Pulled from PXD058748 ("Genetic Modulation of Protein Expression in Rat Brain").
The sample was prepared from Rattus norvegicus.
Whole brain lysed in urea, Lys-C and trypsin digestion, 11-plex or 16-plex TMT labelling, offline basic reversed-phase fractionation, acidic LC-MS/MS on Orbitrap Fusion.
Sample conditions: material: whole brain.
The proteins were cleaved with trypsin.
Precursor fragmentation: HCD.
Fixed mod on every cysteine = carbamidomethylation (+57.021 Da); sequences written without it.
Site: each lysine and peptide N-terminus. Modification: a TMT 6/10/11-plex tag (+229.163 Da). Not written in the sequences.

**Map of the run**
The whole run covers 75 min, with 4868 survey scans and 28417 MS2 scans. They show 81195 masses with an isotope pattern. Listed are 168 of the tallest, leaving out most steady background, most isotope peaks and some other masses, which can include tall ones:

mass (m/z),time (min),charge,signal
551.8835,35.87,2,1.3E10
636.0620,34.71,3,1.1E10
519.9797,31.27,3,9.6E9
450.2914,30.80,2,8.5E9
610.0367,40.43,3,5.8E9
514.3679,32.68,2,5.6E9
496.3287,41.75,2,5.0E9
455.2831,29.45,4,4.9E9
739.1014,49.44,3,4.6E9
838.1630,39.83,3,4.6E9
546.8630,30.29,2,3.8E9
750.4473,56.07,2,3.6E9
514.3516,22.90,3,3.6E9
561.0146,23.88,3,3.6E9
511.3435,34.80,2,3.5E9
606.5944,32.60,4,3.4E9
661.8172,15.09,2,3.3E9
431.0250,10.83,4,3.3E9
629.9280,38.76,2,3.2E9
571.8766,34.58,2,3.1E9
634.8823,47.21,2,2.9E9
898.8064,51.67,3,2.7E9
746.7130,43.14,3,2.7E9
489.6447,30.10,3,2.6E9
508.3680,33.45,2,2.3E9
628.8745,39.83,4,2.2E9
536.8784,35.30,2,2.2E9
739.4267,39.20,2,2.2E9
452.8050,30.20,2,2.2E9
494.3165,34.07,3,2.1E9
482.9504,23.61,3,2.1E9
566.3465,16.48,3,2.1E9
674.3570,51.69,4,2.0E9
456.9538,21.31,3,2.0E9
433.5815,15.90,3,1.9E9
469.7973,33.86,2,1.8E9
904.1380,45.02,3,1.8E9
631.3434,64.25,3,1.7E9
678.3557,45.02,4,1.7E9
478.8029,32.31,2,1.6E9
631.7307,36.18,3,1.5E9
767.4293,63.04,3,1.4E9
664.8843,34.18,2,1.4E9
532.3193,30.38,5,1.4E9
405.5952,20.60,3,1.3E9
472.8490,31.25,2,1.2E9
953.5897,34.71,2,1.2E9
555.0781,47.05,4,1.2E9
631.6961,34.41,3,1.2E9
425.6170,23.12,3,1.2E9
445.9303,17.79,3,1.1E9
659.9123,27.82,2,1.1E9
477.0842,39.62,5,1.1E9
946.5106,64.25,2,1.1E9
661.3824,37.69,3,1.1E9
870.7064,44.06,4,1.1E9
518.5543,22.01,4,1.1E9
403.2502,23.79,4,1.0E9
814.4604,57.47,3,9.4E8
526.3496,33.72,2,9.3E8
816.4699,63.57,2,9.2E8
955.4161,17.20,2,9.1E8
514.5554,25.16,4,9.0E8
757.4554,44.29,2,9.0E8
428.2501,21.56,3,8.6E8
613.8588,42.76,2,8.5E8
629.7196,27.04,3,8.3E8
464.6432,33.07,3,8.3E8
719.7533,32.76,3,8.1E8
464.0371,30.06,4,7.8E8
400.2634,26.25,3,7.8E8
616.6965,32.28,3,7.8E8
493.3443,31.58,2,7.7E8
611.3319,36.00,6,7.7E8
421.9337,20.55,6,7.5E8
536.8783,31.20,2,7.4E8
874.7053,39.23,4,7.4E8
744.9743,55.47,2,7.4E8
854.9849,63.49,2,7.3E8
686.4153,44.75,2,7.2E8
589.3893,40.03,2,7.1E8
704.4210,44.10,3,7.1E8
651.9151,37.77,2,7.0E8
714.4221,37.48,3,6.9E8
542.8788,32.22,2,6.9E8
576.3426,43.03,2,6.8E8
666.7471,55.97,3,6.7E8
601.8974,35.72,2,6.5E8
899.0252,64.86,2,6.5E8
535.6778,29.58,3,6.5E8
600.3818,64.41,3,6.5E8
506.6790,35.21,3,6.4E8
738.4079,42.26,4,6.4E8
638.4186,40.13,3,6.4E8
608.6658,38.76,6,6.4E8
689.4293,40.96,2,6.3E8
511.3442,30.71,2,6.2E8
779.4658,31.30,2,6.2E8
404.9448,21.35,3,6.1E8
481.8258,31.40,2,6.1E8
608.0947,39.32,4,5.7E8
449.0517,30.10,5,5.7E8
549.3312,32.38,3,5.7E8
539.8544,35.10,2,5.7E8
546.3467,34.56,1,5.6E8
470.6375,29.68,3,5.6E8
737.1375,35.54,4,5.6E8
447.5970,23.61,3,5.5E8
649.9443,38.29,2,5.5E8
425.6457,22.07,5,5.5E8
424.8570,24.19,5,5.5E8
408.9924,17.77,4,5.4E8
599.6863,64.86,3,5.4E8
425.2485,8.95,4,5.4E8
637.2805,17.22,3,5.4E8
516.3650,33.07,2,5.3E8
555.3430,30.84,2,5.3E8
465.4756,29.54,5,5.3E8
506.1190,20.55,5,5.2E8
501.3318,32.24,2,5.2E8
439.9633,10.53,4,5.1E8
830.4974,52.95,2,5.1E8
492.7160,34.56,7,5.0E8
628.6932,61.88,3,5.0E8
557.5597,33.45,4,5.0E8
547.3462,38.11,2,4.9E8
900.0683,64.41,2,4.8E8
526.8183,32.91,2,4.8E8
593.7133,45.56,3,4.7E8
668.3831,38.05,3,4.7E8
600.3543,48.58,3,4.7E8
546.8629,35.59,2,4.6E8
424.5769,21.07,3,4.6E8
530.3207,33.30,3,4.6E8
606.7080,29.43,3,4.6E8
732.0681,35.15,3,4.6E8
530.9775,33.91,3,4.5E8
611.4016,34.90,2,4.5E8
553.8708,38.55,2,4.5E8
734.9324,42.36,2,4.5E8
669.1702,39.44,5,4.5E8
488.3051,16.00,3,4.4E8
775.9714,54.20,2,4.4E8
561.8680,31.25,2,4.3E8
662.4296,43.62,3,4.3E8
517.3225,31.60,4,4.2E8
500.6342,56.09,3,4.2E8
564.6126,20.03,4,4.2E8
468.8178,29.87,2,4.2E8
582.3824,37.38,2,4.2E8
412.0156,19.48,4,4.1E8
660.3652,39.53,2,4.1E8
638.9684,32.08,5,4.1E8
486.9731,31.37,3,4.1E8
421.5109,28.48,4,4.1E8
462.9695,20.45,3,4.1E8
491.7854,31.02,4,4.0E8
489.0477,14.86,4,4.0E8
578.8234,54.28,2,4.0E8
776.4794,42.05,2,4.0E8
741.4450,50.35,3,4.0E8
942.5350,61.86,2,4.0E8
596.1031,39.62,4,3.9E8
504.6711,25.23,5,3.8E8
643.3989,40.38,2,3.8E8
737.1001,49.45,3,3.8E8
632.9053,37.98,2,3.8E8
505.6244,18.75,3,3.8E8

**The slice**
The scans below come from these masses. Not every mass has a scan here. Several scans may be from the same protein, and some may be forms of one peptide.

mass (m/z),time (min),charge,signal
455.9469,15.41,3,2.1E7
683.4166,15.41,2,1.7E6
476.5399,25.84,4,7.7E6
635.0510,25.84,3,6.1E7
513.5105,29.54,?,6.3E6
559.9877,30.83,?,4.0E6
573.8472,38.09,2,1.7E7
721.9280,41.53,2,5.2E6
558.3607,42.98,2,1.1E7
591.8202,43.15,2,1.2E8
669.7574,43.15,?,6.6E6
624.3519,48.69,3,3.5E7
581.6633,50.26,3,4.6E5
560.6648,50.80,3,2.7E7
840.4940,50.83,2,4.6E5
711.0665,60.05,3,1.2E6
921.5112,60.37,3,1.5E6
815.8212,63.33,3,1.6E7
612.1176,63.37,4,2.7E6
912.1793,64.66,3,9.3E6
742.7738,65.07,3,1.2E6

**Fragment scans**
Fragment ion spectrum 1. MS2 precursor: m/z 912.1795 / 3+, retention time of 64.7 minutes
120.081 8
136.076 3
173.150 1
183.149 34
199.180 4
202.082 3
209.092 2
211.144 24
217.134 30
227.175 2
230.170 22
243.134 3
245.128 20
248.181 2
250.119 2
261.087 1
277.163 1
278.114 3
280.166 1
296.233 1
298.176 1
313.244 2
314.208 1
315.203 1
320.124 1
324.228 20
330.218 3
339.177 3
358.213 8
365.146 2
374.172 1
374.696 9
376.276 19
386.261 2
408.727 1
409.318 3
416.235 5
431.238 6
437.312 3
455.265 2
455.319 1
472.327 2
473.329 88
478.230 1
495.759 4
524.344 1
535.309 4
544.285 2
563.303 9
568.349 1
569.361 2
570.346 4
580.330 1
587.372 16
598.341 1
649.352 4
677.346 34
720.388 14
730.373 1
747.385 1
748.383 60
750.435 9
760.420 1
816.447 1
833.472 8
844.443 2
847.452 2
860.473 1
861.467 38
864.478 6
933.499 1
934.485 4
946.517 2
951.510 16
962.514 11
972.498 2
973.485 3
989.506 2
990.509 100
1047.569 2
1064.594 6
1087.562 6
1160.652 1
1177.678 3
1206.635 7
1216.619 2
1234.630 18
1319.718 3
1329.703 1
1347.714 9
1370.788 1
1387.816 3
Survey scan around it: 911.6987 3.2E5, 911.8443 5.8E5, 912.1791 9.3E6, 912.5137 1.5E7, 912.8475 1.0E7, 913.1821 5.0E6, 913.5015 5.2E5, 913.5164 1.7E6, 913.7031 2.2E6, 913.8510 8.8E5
Best candidate: EGFNALEPFLPILISNYNPK
Estimated confidence: secure, 99%
Labelled peaks: 120.081 = imm(F), 136.076 = imm(Y), 183.149 = int(LP-CO), 199.180 = int(IL-CO), 202.082 = int(SN), 211.144 = int(LP), 217.134 = int(PF-CO), 227.175 = int(IL), 230.170 = cleaved tag, 243.134 = int(LE), 245.128 = int(PF), 250.119 = int(NY-CO), 278.114 = int(NY), 314.208 = int(LIS), 324.228 = int(LPI), 358.213 = int(PFL), 365.146 = int(SNY), 374.172 = int(EPF), 376.276 = y1, 416.235 = b2, 437.312 = int(LPIL), 455.265 = int(PFLP), 455.319 = y2-H2O, 473.329 = y2, 478.230 = int(ISNY), 524.344 = int(PILIS), 535.309 = a3, 563.303 = b3, 568.349 = int(PFLPI), 569.361 = y3-H2O, 570.346 = y3-NH3, 587.372 = y3, 649.352 = a4, 677.346 = b4, 720.388 = a5, 730.373 = b5-H2O, 748.383 = b5, 750.435 = y4, 833.472 = a6, 844.443 = b6-NH3, 847.452 = y5-NH3, 861.467 = b6, 864.478 = y5, 933.499 = y6-H2O, 934.485 = y6-NH3, 951.510 = y6, 962.514 = a7, 972.498 = b7-H2O, 973.485 = b7-NH3, 990.509 = b7, 1047.569 = y7-NH3, 1064.594 = y7, 1087.562 = b8, 1160.652 = y8-NH3, 1177.678 = y8, 1206.635 = a9, 1216.619 = b9-H2O, 1234.630 = b9, 1319.718 = a10, 1329.703 = b10-H2O, 1347.714 = b10, 1370.788 = y10-NH3, 1387.816 = y10

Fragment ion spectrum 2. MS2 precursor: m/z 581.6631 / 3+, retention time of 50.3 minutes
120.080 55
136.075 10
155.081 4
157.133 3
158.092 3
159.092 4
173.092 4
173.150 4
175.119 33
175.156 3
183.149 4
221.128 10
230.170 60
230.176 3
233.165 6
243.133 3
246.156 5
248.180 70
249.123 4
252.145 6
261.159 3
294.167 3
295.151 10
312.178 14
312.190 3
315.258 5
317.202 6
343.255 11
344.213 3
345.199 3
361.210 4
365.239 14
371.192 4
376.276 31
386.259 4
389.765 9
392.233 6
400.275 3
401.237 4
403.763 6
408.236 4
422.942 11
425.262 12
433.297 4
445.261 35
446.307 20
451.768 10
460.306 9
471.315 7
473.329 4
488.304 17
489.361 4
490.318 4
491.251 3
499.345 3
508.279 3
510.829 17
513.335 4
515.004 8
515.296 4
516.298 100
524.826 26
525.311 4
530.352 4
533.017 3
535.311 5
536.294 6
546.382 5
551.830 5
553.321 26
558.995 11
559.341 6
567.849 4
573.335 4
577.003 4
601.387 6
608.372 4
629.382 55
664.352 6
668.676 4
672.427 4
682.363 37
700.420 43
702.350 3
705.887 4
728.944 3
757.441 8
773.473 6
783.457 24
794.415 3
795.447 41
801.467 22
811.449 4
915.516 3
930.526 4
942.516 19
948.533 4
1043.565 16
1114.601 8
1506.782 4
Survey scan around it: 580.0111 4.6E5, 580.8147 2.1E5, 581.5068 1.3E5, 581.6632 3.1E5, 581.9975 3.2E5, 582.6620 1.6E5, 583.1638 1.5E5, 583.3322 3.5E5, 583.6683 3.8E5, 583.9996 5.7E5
Best candidate: SQALATFLEQLHR
Estimated confidence: secure, 99%
Labelled peaks: 120.080 = imm(F), 155.081 = int(AT-H2O), 158.092 = y1-NH3, 173.092 = int(AT), 175.119 = y1, 221.128 = int(TF-CO), 230.170 = cleaved tag, 233.165 = int(FL-CO), 243.133 = int(LE), 249.123 = int(TF), 261.159 = int(FL), 294.167 = y2-H2O, 295.151 = y2-NH3, 312.178 = y2, 317.202 = b1, 371.192 = int(LEQ), 408.236 = y3-NH3, 425.262 = y3, 445.261 = b2, 488.304 = a3, 491.251 = int(TFLE), 516.298 = b3, 535.311 = y4-H2O, 536.294 = y4-NH3, 553.321 = y4, 601.387 = a4, 629.382 = b4, 664.352 = y5-H2O, 672.427 = a5, 682.363 = y5, 700.420 = b5, 773.473 = a6, 783.457 = b6-H2O, 795.447 = y6, 801.467 = b6, 930.526 = b7-H2O, 942.516 = y7, 948.533 = b7, 1043.565 = y8, 1114.601 = y9

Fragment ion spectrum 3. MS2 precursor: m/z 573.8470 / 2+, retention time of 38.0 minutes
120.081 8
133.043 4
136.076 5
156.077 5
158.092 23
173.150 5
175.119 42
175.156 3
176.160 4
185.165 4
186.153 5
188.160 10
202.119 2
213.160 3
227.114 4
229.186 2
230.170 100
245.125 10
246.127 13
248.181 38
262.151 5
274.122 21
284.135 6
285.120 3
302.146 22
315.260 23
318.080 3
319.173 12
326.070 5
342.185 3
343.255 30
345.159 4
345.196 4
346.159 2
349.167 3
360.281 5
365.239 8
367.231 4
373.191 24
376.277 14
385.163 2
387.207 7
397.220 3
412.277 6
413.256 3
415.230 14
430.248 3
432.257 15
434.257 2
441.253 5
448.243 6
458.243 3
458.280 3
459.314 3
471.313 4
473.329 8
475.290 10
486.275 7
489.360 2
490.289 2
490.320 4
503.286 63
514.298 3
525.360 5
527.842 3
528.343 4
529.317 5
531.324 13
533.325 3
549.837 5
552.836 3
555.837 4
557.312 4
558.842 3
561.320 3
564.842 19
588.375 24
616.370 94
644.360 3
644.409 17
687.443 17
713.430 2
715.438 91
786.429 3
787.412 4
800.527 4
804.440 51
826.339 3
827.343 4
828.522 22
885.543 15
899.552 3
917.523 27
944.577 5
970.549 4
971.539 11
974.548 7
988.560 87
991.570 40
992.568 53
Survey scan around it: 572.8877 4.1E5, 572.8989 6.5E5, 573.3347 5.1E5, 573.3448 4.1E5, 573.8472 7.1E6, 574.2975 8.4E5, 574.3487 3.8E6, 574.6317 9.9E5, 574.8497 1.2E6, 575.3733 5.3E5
Best candidate: LCLVIGSR
Estimated confidence: secure, 99%
Labelled peaks: 133.043 = imm(C(cam)), 158.092 = y1-NH3, 175.119 = y1, 185.165 = int(LV-CO), 213.160 = int(LV), 230.170 = cleaved tag, 245.125 = y2-NH3, 246.127 = int(CL-CO), 262.151 = y2, 274.122 = int(CL), 302.146 = y3-NH3, 315.260 = a1, 319.173 = y3, 343.255 = b1, 373.191 = int(CLV), 415.230 = y4-NH3, 432.257 = y4, 475.290 = a2, 486.275 = int(CLVI), 503.286 = b2, 514.298 = y5-NH3, 531.324 = y5, 564.842 = prec-H2O++, 588.375 = a3, 616.370 = b3, 644.409 = y6, 687.443 = a4, 715.438 = b4, 786.429 = y7-H2O, 787.412 = y7-NH3, 800.527 = a5, 804.440 = y7, 828.522 = b5, 885.543 = b6

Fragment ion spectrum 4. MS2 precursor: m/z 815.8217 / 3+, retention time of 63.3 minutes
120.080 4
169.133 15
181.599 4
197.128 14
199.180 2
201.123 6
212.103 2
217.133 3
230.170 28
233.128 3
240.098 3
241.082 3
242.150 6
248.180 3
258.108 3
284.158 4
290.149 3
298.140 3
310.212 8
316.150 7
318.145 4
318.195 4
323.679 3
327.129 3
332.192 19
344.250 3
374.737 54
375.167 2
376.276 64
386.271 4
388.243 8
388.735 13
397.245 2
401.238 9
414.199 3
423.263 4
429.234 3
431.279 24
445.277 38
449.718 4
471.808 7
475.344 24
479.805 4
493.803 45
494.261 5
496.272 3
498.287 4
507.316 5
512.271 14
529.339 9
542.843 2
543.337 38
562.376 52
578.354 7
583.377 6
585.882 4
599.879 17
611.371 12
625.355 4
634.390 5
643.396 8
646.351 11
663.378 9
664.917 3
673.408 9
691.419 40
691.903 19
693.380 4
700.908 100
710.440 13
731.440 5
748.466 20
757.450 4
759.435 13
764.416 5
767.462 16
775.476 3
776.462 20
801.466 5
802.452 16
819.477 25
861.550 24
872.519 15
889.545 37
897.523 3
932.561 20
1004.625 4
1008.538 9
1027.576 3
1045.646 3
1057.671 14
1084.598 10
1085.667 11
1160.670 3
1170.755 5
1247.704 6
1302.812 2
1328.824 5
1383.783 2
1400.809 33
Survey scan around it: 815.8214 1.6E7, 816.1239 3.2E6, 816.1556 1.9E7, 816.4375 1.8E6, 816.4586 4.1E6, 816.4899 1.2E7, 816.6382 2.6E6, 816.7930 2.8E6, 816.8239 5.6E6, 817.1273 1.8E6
Best candidate: RYNIIPVLSDILQESVK
Estimated confidence: secure, 99%
Labelled peaks: 169.133 = int(PV-CO), 197.128 = int(PV), 201.123 = int(LS), 230.170 = cleaved tag, 240.098 = int(QE-H2O), 242.150 = int(LQ), 258.108 = int(QE), 298.140 = int(LSD-H2O), 310.212 = int(IPV), 316.150 = int(LSD), 323.679 = b3-NH3++, 332.192 = b3++, 376.276 = y1, 386.271 = b1, 388.735 = b4++, 397.245 = int(PVLS), 401.238 = y5-H2O++, 429.234 = int(LSDI), 445.277 = b5++, 475.344 = y2, 493.803 = b6++, 512.271 = int(PVLSD), 543.337 = b7++, 562.376 = y3, 599.879 = b8++, 625.355 = int(PVLSDI), 634.390 = b9-H2O++, 643.396 = b9++, 646.351 = b3-NH3, 663.378 = b3, 673.408 = y4-H2O, 691.419 = y4, 691.903 = b10-H2O++, 700.908 = b10++, 748.466 = a4, 757.450 = b11++, 759.435 = b4-NH3, 776.462 = b4, 801.466 = y5-H2O, 802.452 = y5-NH3, 819.477 = y5, 861.550 = a5, 872.519 = b5-NH3, 889.545 = b5, 932.561 = y6, 1045.646 = y7, 1057.671 = a7, 1085.667 = b7, 1160.670 = y8, 1247.704 = y9, 1383.783 = b10-NH3, 1400.809 = b10
Probable second peptide in the scan: GPNIVGPYGILQPFADAMK/3 at m/z 816.12, with 498.287 = b3, 507.316 = y2, 578.354 = y3, 611.371 = b4, 693.380 = y4, 710.440 = b5, 764.416 = y5, 767.462 = b6, 1008.538 = y7, 1027.576 = b8, 1084.598 = b9

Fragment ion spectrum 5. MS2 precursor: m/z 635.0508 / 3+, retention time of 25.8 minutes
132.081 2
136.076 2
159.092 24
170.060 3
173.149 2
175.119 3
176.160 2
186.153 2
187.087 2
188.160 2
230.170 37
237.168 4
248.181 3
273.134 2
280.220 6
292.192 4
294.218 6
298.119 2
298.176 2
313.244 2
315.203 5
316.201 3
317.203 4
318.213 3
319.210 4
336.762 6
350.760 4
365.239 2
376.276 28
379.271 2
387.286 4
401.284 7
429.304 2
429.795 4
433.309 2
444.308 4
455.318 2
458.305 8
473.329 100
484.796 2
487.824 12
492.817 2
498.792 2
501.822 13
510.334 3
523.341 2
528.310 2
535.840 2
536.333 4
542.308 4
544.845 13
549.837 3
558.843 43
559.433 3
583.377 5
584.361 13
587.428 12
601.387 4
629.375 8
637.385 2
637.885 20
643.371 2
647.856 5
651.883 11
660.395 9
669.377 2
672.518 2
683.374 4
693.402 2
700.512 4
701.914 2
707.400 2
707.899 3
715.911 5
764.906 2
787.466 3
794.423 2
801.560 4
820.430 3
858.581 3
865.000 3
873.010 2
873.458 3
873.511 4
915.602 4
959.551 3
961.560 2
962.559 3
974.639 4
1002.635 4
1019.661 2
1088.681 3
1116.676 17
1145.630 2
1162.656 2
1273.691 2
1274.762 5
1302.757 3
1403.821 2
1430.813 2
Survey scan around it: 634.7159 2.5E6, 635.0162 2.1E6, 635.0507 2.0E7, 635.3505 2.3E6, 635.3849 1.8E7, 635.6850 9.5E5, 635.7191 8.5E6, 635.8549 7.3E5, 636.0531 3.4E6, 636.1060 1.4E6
Best candidate: KLTGGSNWQPK
Estimated confidence: secure, 99%
Labelled peaks: 159.092 = imm(W), 230.170 = cleaved tag, 237.168 = y2++, 294.218 = b1++, 350.760 = b2++, 376.276 = y1, 401.284 = b3++, 429.795 = b4++, 455.318 = y2-H2O, 458.305 = b5++, 473.329 = y2, 492.817 = b6-H2O++, 501.822 = b6++, 549.837 = b7-H2O++, 558.843 = b7++, 559.433 = a1, 583.377 = y3-H2O, 584.361 = y3-NH3, 587.428 = b1, 601.387 = y3, 629.375 = prec-NH3+++, 643.371 = b8-NH3++, 651.883 = b8++, 672.518 = a2, 700.512 = b2, 707.400 = b9-NH3++, 707.899 = b9-NH3++ isotope, 715.911 = b9++, 787.466 = y4, 801.560 = b3, 858.581 = b4, 915.602 = b5, 974.639 = a6, 1002.635 = b6, 1088.681 = a7, 1116.676 = b7, 1274.762 = a8, 1302.757 = b8, 1430.813 = b9

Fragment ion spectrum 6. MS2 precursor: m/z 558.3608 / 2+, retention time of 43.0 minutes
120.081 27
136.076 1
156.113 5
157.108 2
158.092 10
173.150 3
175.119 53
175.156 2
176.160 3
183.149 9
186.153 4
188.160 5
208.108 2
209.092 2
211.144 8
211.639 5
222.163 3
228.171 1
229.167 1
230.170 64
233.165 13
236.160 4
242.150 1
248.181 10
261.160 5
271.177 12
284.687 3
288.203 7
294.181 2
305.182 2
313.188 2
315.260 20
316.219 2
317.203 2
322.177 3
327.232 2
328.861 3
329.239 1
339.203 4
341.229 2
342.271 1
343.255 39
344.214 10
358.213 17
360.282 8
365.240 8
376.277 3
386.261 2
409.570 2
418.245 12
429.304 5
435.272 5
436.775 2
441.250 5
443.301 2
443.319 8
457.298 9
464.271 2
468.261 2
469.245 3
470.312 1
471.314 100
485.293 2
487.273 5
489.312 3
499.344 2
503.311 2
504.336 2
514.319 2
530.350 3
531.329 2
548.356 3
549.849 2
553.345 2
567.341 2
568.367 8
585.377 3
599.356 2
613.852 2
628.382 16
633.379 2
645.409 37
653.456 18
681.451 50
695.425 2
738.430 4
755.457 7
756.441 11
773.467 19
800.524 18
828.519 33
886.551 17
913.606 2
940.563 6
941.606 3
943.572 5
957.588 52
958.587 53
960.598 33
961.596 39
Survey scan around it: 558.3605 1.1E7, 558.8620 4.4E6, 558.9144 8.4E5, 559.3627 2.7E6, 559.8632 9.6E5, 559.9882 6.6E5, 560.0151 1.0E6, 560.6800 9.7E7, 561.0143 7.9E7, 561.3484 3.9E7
Best candidate: LQPLFLR
Estimated confidence: secure, 99%
Labelled peaks: 120.081 = imm(F), 157.108 = y1-H2O, 158.092 = y1-NH3, 175.119 = y1, 183.149 = int(PL-CO), 211.144 = int(PL), 230.170 = cleaved tag, 233.165 = int(LF-CO), 261.160 = int(LF), 271.177 = y2-NH3, 288.203 = y2, 315.260 = a1, 339.203 = int(QPL), 343.255 = b1, 358.213 = int(PLF), 418.245 = y3-NH3, 435.272 = y3, 443.319 = a2, 471.314 = b2, 531.329 = y4-NH3, 548.356 = y4, 549.849 = prec-NH3++, 568.367 = b3, 628.382 = y5-NH3, 645.409 = y5, 653.456 = a4, 681.451 = b4, 756.441 = y6-NH3, 773.467 = y6, 800.524 = a5, 828.519 = b5, 913.606 = a6, 941.606 = b6

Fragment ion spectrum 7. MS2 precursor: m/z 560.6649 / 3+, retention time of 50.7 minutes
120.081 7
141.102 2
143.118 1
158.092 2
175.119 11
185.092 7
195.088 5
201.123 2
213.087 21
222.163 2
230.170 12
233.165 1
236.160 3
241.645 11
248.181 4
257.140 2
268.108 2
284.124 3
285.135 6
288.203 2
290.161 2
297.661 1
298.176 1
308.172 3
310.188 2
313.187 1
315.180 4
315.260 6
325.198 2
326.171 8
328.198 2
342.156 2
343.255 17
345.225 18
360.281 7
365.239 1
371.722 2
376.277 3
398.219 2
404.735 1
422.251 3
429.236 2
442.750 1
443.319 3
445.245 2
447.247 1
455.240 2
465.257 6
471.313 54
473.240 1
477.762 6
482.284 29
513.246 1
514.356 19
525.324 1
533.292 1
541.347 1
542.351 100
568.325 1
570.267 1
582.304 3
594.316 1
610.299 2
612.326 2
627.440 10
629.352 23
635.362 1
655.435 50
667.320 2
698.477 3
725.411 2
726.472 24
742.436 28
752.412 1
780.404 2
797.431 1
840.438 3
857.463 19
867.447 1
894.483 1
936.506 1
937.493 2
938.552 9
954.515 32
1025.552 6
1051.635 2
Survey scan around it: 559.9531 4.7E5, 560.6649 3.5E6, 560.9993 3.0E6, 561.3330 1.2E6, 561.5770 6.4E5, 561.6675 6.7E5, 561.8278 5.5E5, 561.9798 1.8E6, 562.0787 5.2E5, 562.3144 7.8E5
Best candidate: LQALAPDLFHGLR
Estimated confidence: secure, 99%
Labelled peaks: 120.081 = imm(F), 158.092 = y1-NH3, 175.119 = y1, 185.092 = int(PD-CO), 195.088 = int(HG), 213.087 = int(PD), 230.170 = cleaved tag, 241.645 = y4++, 257.140 = int(FH-CO), 284.124 = int(APD), 285.135 = int(FH), 288.203 = y2, 308.172 = int(HGL), 313.187 = int(QAL), 315.180 = y5++, 315.260 = a1, 326.171 = int(PDL), 328.198 = y3-NH3, 342.156 = int(FHG), 343.255 = b1, 345.225 = y3, 371.722 = y6++, 398.219 = int(LFH), 429.236 = y7++, 443.319 = a2, 455.240 = int(LFHG), 465.257 = y4-NH3, 471.313 = b2, 473.240 = int(PDLF), 477.762 = y8++, 482.284 = y4, 513.246 = int(DLFH), 514.356 = a3, 525.324 = b3-NH3, 542.351 = b3, 610.299 = int(PDLFH), 612.326 = y5-NH3, 627.440 = a4, 629.352 = y5, 655.435 = b4, 667.320 = int(PDLFHG), 698.477 = a5, 725.411 = y6-NH3, 726.472 = b5, 742.436 = y6, 840.438 = y7-NH3, 857.463 = y7, 936.506 = y8-H2O, 937.493 = y8-NH3, 938.552 = b7, 954.515 = y8, 1025.552 = y9, 1051.635 = b8

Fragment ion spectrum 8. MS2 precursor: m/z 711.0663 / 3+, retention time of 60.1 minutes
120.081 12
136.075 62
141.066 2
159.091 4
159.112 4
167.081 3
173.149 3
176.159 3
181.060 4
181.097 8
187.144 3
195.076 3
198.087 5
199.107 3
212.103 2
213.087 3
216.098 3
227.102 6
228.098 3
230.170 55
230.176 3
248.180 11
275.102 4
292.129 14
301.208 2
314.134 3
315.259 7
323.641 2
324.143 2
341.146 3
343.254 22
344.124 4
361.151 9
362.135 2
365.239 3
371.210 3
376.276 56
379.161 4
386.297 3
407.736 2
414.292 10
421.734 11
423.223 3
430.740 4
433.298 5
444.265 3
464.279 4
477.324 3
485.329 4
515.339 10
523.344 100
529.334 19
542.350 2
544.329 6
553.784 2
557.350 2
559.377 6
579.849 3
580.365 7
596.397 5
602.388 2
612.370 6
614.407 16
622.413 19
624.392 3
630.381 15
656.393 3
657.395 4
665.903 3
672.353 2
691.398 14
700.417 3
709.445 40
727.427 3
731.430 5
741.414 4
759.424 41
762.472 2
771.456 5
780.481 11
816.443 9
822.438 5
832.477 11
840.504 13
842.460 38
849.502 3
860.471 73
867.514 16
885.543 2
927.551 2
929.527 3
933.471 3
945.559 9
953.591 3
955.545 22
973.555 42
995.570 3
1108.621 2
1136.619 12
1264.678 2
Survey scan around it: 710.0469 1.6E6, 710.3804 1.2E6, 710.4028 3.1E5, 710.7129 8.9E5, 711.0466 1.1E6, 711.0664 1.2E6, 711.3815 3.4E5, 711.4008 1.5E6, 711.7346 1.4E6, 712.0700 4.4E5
Best candidate: LWTETIYQSASVFK
Estimated confidence: secure, 99%
Labelled peaks: 120.081 = imm(F), 136.075 = imm(Y), 159.091 = imm(W), 198.087 = int(QS-H2O), 216.098 = int(QS), 230.170 = cleaved tag, 292.129 = int(YQ), 315.259 = a1, 343.254 = b1, 361.151 = int(YQS-H2O), 376.276 = y1, 379.161 = int(YQS), 523.344 = y2, 529.334 = b2, 602.388 = a3, 612.370 = b3-H2O, 622.413 = y3, 630.381 = b3, 709.445 = y4, 731.430 = a4, 741.414 = b4-H2O, 759.424 = b4, 762.472 = y5-H2O, 780.481 = y5, 832.477 = a5, 842.460 = b5-H2O, 849.502 = y6-H2O, 860.471 = b5, 867.514 = y6, 945.559 = a6, 955.545 = b6-H2O, 973.555 = b6, 995.570 = y7, 1108.621 = a7, 1136.619 = b7, 1264.678 = b8

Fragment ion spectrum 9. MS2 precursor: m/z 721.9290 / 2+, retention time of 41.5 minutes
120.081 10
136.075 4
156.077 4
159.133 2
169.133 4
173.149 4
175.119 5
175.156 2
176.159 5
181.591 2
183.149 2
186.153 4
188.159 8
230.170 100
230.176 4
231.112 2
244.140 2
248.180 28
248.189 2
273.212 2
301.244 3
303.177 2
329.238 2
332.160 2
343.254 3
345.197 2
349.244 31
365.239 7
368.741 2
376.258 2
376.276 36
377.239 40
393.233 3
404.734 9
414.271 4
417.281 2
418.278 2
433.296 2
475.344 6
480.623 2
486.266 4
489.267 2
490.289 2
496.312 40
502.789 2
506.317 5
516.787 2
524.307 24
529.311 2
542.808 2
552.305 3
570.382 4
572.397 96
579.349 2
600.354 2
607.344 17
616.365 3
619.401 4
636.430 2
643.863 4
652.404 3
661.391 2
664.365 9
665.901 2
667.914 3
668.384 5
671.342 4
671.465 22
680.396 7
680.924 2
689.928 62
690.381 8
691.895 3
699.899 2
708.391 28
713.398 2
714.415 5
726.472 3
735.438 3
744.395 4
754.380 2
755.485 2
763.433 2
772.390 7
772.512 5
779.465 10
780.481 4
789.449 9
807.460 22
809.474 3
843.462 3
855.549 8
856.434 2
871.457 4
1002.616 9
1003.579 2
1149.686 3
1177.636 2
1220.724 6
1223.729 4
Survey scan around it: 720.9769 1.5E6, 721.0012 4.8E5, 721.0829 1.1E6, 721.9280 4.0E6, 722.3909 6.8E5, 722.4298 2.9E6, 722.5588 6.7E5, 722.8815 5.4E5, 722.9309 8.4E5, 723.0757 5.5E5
Best candidate: FFM[+15.9949]TVPVK
Estimated confidence: secure, 99%
Labelled peaks: 120.081 = imm(F), 230.170 = cleaved tag, 349.244 = a1, 376.276 = y1, 377.239 = b1, 475.344 = y2, 496.312 = a2, 524.307 = b2, 572.397 = y3, 607.344 = b3-CH4SO, 671.342 = b3, 671.465 = y4, 689.928 = prec-CH4SO++, 708.391 = b4-CH4SO, 744.395 = a4, 754.380 = b4-H2O, 755.485 = y5-NH3, 772.390 = b4, 772.512 = y5, 807.460 = b5-CH4SO, 843.462 = a5, 855.549 = y6-CH4SO, 871.457 = b5, 1002.616 = y7-CH4SO, 1003.579 = b7-CH4SO

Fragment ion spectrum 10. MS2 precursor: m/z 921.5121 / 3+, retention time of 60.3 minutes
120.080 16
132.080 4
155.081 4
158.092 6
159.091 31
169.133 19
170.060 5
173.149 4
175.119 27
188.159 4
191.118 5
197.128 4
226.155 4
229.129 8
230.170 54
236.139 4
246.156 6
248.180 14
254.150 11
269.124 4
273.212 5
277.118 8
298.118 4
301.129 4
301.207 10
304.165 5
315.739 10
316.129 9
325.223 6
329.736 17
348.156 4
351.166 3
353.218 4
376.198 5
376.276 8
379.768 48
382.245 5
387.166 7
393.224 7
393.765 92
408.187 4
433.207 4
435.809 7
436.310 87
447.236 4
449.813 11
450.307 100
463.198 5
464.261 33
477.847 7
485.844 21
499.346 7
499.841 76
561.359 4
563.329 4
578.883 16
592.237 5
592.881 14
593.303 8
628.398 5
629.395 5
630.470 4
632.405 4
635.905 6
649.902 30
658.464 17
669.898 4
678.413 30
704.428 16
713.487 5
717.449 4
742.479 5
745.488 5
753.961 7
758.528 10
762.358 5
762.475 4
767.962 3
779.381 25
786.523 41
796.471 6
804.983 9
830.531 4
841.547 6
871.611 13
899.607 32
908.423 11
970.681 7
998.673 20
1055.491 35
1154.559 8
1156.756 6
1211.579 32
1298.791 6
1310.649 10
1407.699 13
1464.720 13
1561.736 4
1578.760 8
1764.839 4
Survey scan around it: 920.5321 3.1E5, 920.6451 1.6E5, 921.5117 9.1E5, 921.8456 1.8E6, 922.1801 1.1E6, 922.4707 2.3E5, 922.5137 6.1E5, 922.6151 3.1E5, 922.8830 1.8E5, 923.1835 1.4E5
Best candidate: AKQIVWNGPVGVFEWEAFAR
Estimated confidence: secure, 99%
Labelled peaks: 120.080 = imm(F), 155.081 = int(GP), 158.092 = y1-NH3, 159.091 = imm(W), 169.133 = int(PV-CO), 175.119 = y1, 197.128 = int(PV), 229.129 = y2-NH3, 230.170 = cleaved tag, 246.156 = y2, 254.150 = int(GPV), 269.124 = int(NGP), 273.212 = a1, 277.118 = int(FE), 298.118 = int(EW-H2O), 301.129 = int(WN), 301.207 = b1, 304.165 = int(GVF), 316.129 = int(EW), 329.736 = b2++, 348.156 = int(EAF), 353.218 = int(PVGV), 376.198 = y3-NH3, 387.166 = int(WEA), 393.224 = y3, 393.765 = b3++, 433.207 = int(GVFE), 447.236 = y4-NH3, 450.307 = b4++, 463.198 = int(FEW), 464.261 = y4, 499.841 = b5++, 592.237 = int(FEWE), 592.881 = b6++, 593.303 = y5, 630.470 = a2, 649.902 = b7++, 658.464 = b2, 669.898 = b8-NH3++, 678.413 = b8++, 758.528 = a3, 762.358 = y6-NH3, 767.962 = b10-NH3++, 779.381 = y6, 786.523 = b3, 796.471 = b11-NH3++, 804.983 = b11++, 871.611 = a4, 899.607 = b4, 908.423 = y7, 970.681 = a5, 998.673 = b5, 1055.491 = y8, 1154.559 = y9, 1211.579 = y10, 1298.791 = b7, 1310.649 = y11, 1407.699 = y12, 1464.720 = y13, 1561.736 = y14-NH3, 1578.760 = y14, 1764.839 = y15

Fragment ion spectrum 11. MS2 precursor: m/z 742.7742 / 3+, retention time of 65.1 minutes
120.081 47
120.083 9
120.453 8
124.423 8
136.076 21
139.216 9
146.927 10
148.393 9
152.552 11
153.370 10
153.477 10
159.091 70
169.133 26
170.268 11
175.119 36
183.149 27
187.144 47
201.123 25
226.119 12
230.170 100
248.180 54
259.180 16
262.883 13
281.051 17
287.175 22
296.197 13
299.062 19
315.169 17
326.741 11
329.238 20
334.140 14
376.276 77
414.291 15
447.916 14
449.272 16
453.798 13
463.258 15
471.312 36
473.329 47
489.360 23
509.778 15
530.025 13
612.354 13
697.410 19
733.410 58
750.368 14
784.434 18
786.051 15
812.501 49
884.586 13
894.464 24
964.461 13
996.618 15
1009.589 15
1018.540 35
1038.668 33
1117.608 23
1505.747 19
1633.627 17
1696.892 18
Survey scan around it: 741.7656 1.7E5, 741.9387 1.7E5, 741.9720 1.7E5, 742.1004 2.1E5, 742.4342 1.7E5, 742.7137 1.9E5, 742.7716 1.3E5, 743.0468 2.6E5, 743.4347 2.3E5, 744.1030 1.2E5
Best candidate: VAAFDLDGVLALPSIAGVLR
Estimated confidence: probable, 90%
Labelled peaks: 120.081 = imm(F), 175.119 = y1, 230.170 = cleaved tag, 329.238 = b1, 334.140 = int(AFD), 471.312 = b3, 733.410 = b5, 812.501 = y8, 996.618 = y10, 1018.540 = b8, 1117.608 = b9

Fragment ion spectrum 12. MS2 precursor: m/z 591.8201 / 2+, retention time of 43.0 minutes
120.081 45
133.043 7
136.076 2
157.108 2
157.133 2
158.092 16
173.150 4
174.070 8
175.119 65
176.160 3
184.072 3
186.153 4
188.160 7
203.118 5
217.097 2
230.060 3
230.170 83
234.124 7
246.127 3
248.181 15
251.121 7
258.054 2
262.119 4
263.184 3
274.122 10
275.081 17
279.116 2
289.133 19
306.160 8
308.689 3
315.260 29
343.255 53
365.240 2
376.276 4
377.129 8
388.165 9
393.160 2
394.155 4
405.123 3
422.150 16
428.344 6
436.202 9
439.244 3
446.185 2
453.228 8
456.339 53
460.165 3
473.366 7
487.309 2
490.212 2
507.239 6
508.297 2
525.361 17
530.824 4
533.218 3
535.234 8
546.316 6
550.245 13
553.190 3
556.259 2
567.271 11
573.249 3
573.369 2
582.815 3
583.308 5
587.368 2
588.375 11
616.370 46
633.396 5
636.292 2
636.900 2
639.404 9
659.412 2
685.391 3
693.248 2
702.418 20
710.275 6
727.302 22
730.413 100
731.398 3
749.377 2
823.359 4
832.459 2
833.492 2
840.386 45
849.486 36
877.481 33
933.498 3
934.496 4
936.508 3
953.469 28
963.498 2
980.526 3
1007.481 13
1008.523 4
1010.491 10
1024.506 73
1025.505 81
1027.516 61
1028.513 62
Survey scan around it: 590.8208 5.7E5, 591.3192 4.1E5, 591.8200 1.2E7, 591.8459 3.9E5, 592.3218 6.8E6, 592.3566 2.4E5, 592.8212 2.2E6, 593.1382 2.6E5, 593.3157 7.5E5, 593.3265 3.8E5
Best candidate: LLCNFMR
Estimated confidence: secure, 99%
Labelled peaks: 120.081 = imm(F), 133.043 = imm(C(cam)), 157.108 = y1-H2O, 158.092 = y1-NH3, 175.119 = y1, 230.170 = cleaved tag, 234.124 = int(NF-CO), 246.127 = int(LC-CO), 251.121 = int(FM-CO), 262.119 = int(NF), 274.122 = int(LC), 275.081 = int(CN), 279.116 = int(FM), 289.133 = y2-NH3, 306.160 = y2, 315.260 = a1, 343.255 = b1, 388.165 = int(LCN), 393.160 = int(NFM), 422.150 = int(CNF), 428.344 = a2, 436.202 = y3-NH3, 453.228 = y3, 456.339 = b2, 535.234 = int(LCNF), 550.245 = y4-NH3, 553.190 = int(CNFM), 567.271 = y4, 582.815 = prec-H2O++, 583.308 = prec-NH3++, 588.375 = a3, 616.370 = b3, 702.418 = a4, 710.275 = y5-NH3, 727.302 = y5, 730.413 = b4, 823.359 = y6-NH3, 840.386 = y6, 849.486 = a5, 877.481 = b5, 980.526 = a6, 1008.523 = b6

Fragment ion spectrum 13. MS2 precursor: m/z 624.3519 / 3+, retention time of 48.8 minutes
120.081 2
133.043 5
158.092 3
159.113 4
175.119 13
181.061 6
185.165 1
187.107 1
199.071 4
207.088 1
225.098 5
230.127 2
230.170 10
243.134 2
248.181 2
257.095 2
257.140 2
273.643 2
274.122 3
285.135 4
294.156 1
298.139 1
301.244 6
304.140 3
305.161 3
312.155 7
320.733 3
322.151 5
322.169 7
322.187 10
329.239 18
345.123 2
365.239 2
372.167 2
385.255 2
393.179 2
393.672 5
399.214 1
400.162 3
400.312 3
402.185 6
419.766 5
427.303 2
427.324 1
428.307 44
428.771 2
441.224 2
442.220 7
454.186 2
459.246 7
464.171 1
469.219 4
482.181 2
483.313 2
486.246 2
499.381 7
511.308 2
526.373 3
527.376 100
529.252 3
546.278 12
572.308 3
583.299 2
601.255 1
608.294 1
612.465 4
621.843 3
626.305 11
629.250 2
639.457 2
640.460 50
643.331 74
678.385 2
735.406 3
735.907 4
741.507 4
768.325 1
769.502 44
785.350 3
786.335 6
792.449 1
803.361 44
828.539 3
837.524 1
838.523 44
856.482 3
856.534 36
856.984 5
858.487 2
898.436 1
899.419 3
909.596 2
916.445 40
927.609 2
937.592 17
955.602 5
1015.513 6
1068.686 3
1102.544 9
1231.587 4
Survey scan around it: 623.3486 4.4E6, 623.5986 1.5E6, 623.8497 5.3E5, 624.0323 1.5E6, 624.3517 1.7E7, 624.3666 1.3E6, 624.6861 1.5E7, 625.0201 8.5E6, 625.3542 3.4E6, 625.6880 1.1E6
Best candidate: VVVIESVLCPSHFR
Estimated confidence: secure, 99%
Labelled peaks: 120.081 = imm(F), 133.043 = imm(C(cam)), 158.092 = y1-NH3, 159.113 = int(SV-CO), 175.119 = y1, 187.107 = int(SV), 207.088 = int(SH-H2O), 225.098 = int(SH), 230.127 = y3++, 230.170 = cleaved tag, 243.134 = int(IE), 257.140 = int(HF-CO), 273.643 = y4++, 274.122 = int(LC), 285.135 = int(HF), 301.244 = a1, 304.140 = int(PSH-H2O), 305.161 = y2-NH3, 322.151 = int(PSH), 322.169 = y5++, 322.187 = y2, 329.239 = b1, 345.123 = int(CPS), 372.167 = int(SHF), 393.179 = y6-H2O++, 393.672 = y6-NH3++, 400.312 = a2, 402.185 = y6++, 428.307 = b2, 442.220 = y3-NH3, 459.246 = y3, 469.219 = int(PSHF), 482.181 = int(CPSH), 499.381 = a3, 527.376 = b3, 529.252 = y4-NH3, 546.278 = y4, 612.465 = a4, 626.305 = y5-NH3, 640.460 = b4, 643.331 = y5, 741.507 = a5, 769.502 = b5, 785.350 = y6-H2O, 786.335 = y6-NH3, 803.361 = y6, 828.539 = a6, 838.523 = b6-H2O, 856.534 = b6, 898.436 = y7-H2O, 899.419 = y7-NH3, 916.445 = y7, 927.609 = a7, 937.592 = b7-H2O, 955.602 = b7, 1015.513 = y8, 1068.686 = b8, 1102.544 = y9, 1231.587 = y10

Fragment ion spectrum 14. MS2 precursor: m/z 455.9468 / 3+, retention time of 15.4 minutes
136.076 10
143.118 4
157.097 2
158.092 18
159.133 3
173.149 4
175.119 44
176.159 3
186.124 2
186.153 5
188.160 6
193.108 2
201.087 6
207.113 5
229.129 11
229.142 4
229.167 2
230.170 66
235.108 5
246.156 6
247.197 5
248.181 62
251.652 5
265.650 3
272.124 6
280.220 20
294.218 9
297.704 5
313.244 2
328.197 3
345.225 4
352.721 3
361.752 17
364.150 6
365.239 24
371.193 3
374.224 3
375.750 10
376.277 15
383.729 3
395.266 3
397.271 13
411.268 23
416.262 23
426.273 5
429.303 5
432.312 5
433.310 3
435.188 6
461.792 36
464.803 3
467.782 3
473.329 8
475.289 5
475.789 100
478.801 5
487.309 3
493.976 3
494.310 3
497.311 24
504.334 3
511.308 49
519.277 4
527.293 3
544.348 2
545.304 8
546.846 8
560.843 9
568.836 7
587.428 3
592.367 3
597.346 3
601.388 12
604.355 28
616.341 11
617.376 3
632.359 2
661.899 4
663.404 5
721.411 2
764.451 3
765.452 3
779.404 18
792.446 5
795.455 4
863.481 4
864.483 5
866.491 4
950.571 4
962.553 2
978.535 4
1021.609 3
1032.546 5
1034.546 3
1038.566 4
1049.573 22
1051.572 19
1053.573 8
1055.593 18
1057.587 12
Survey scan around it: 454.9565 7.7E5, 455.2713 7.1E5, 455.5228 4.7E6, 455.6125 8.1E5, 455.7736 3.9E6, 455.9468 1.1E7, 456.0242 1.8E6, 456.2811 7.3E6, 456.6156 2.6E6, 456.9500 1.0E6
Best candidate: KYAEAVAR
Estimated confidence: secure, 99%
Labelled peaks: 136.076 = imm(Y), 158.092 = y1-NH3, 175.119 = y1, 229.129 = y2-NH3, 230.170 = cleaved tag, 246.156 = y2, 272.124 = int(AEA), 294.218 = b1++, 328.197 = y3-NH3, 345.225 = y3, 364.150 = int(YAE), 371.193 = int(AEAV), 375.750 = b2++, 411.268 = b3++, 416.262 = y4, 435.188 = int(YAEA), 475.789 = b4++, 511.308 = b5++, 527.293 = y5-H2O, 545.304 = y5, 560.843 = b6++, 587.428 = b1, 616.341 = y6, 779.404 = y7, 950.571 = b4, 1021.609 = b5

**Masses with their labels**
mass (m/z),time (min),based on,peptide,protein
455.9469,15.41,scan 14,KYAEAVAR,Pgk1
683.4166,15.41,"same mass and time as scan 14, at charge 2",KYAEAVAR,Pgk1
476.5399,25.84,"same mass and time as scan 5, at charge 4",KLTGGSNWQPK,Picalm
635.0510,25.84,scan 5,KLTGGSNWQPK,Picalm
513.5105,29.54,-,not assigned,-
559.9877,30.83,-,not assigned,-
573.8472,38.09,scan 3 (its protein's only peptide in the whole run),LCLVIGSR,Eefsec (rests on one peptide)
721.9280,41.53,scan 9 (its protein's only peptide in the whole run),FFM[+15.9949]TVPVK,Dpp10 (rests on one peptide)
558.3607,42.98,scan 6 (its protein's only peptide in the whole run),LQPLFLR,Tmem121b (rests on one peptide)
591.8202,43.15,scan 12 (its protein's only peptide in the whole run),LLCNFMR,Psma1 (rests on one peptide)
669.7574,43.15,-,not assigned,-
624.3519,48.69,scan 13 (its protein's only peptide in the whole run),VVVIESVLCPSHFR,Actr10 (rests on one peptide)
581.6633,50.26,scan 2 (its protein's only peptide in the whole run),SQALATFLEQLHR,Lama1 (rests on one peptide)
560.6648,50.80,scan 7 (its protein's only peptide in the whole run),LQALAPDLFHGLR,Lrrtm1 (rests on one peptide)
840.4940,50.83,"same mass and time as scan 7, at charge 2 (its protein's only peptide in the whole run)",LQALAPDLFHGLR,Lrrtm1 (rests on one peptide)
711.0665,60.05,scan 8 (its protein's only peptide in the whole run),LWTETIYQSASVFK,Sec14l1 (rests on one peptide)
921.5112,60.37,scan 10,AKQIVWNGPVGVFEWEAFAR,Pgk1
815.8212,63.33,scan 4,RYNIIPVLSDILQESVK,Atp6v1h
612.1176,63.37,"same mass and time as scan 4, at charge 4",RYNIIPVLSDILQESVK,Atp6v1h
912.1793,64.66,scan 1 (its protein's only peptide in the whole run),EGFNALEPFLPILISNYNPK,Dap3 (rests on one peptide)
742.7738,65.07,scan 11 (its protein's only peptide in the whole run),VAAFDLDGVLALPSIAGVLR,Ephx2 (rests on one peptide)

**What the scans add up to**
- Scans 10 and 14: 2 peptides of Phosphoglycerate kinase 1 (Pgk1, P16617). These scans cover residues 323-350 of its 417 residues.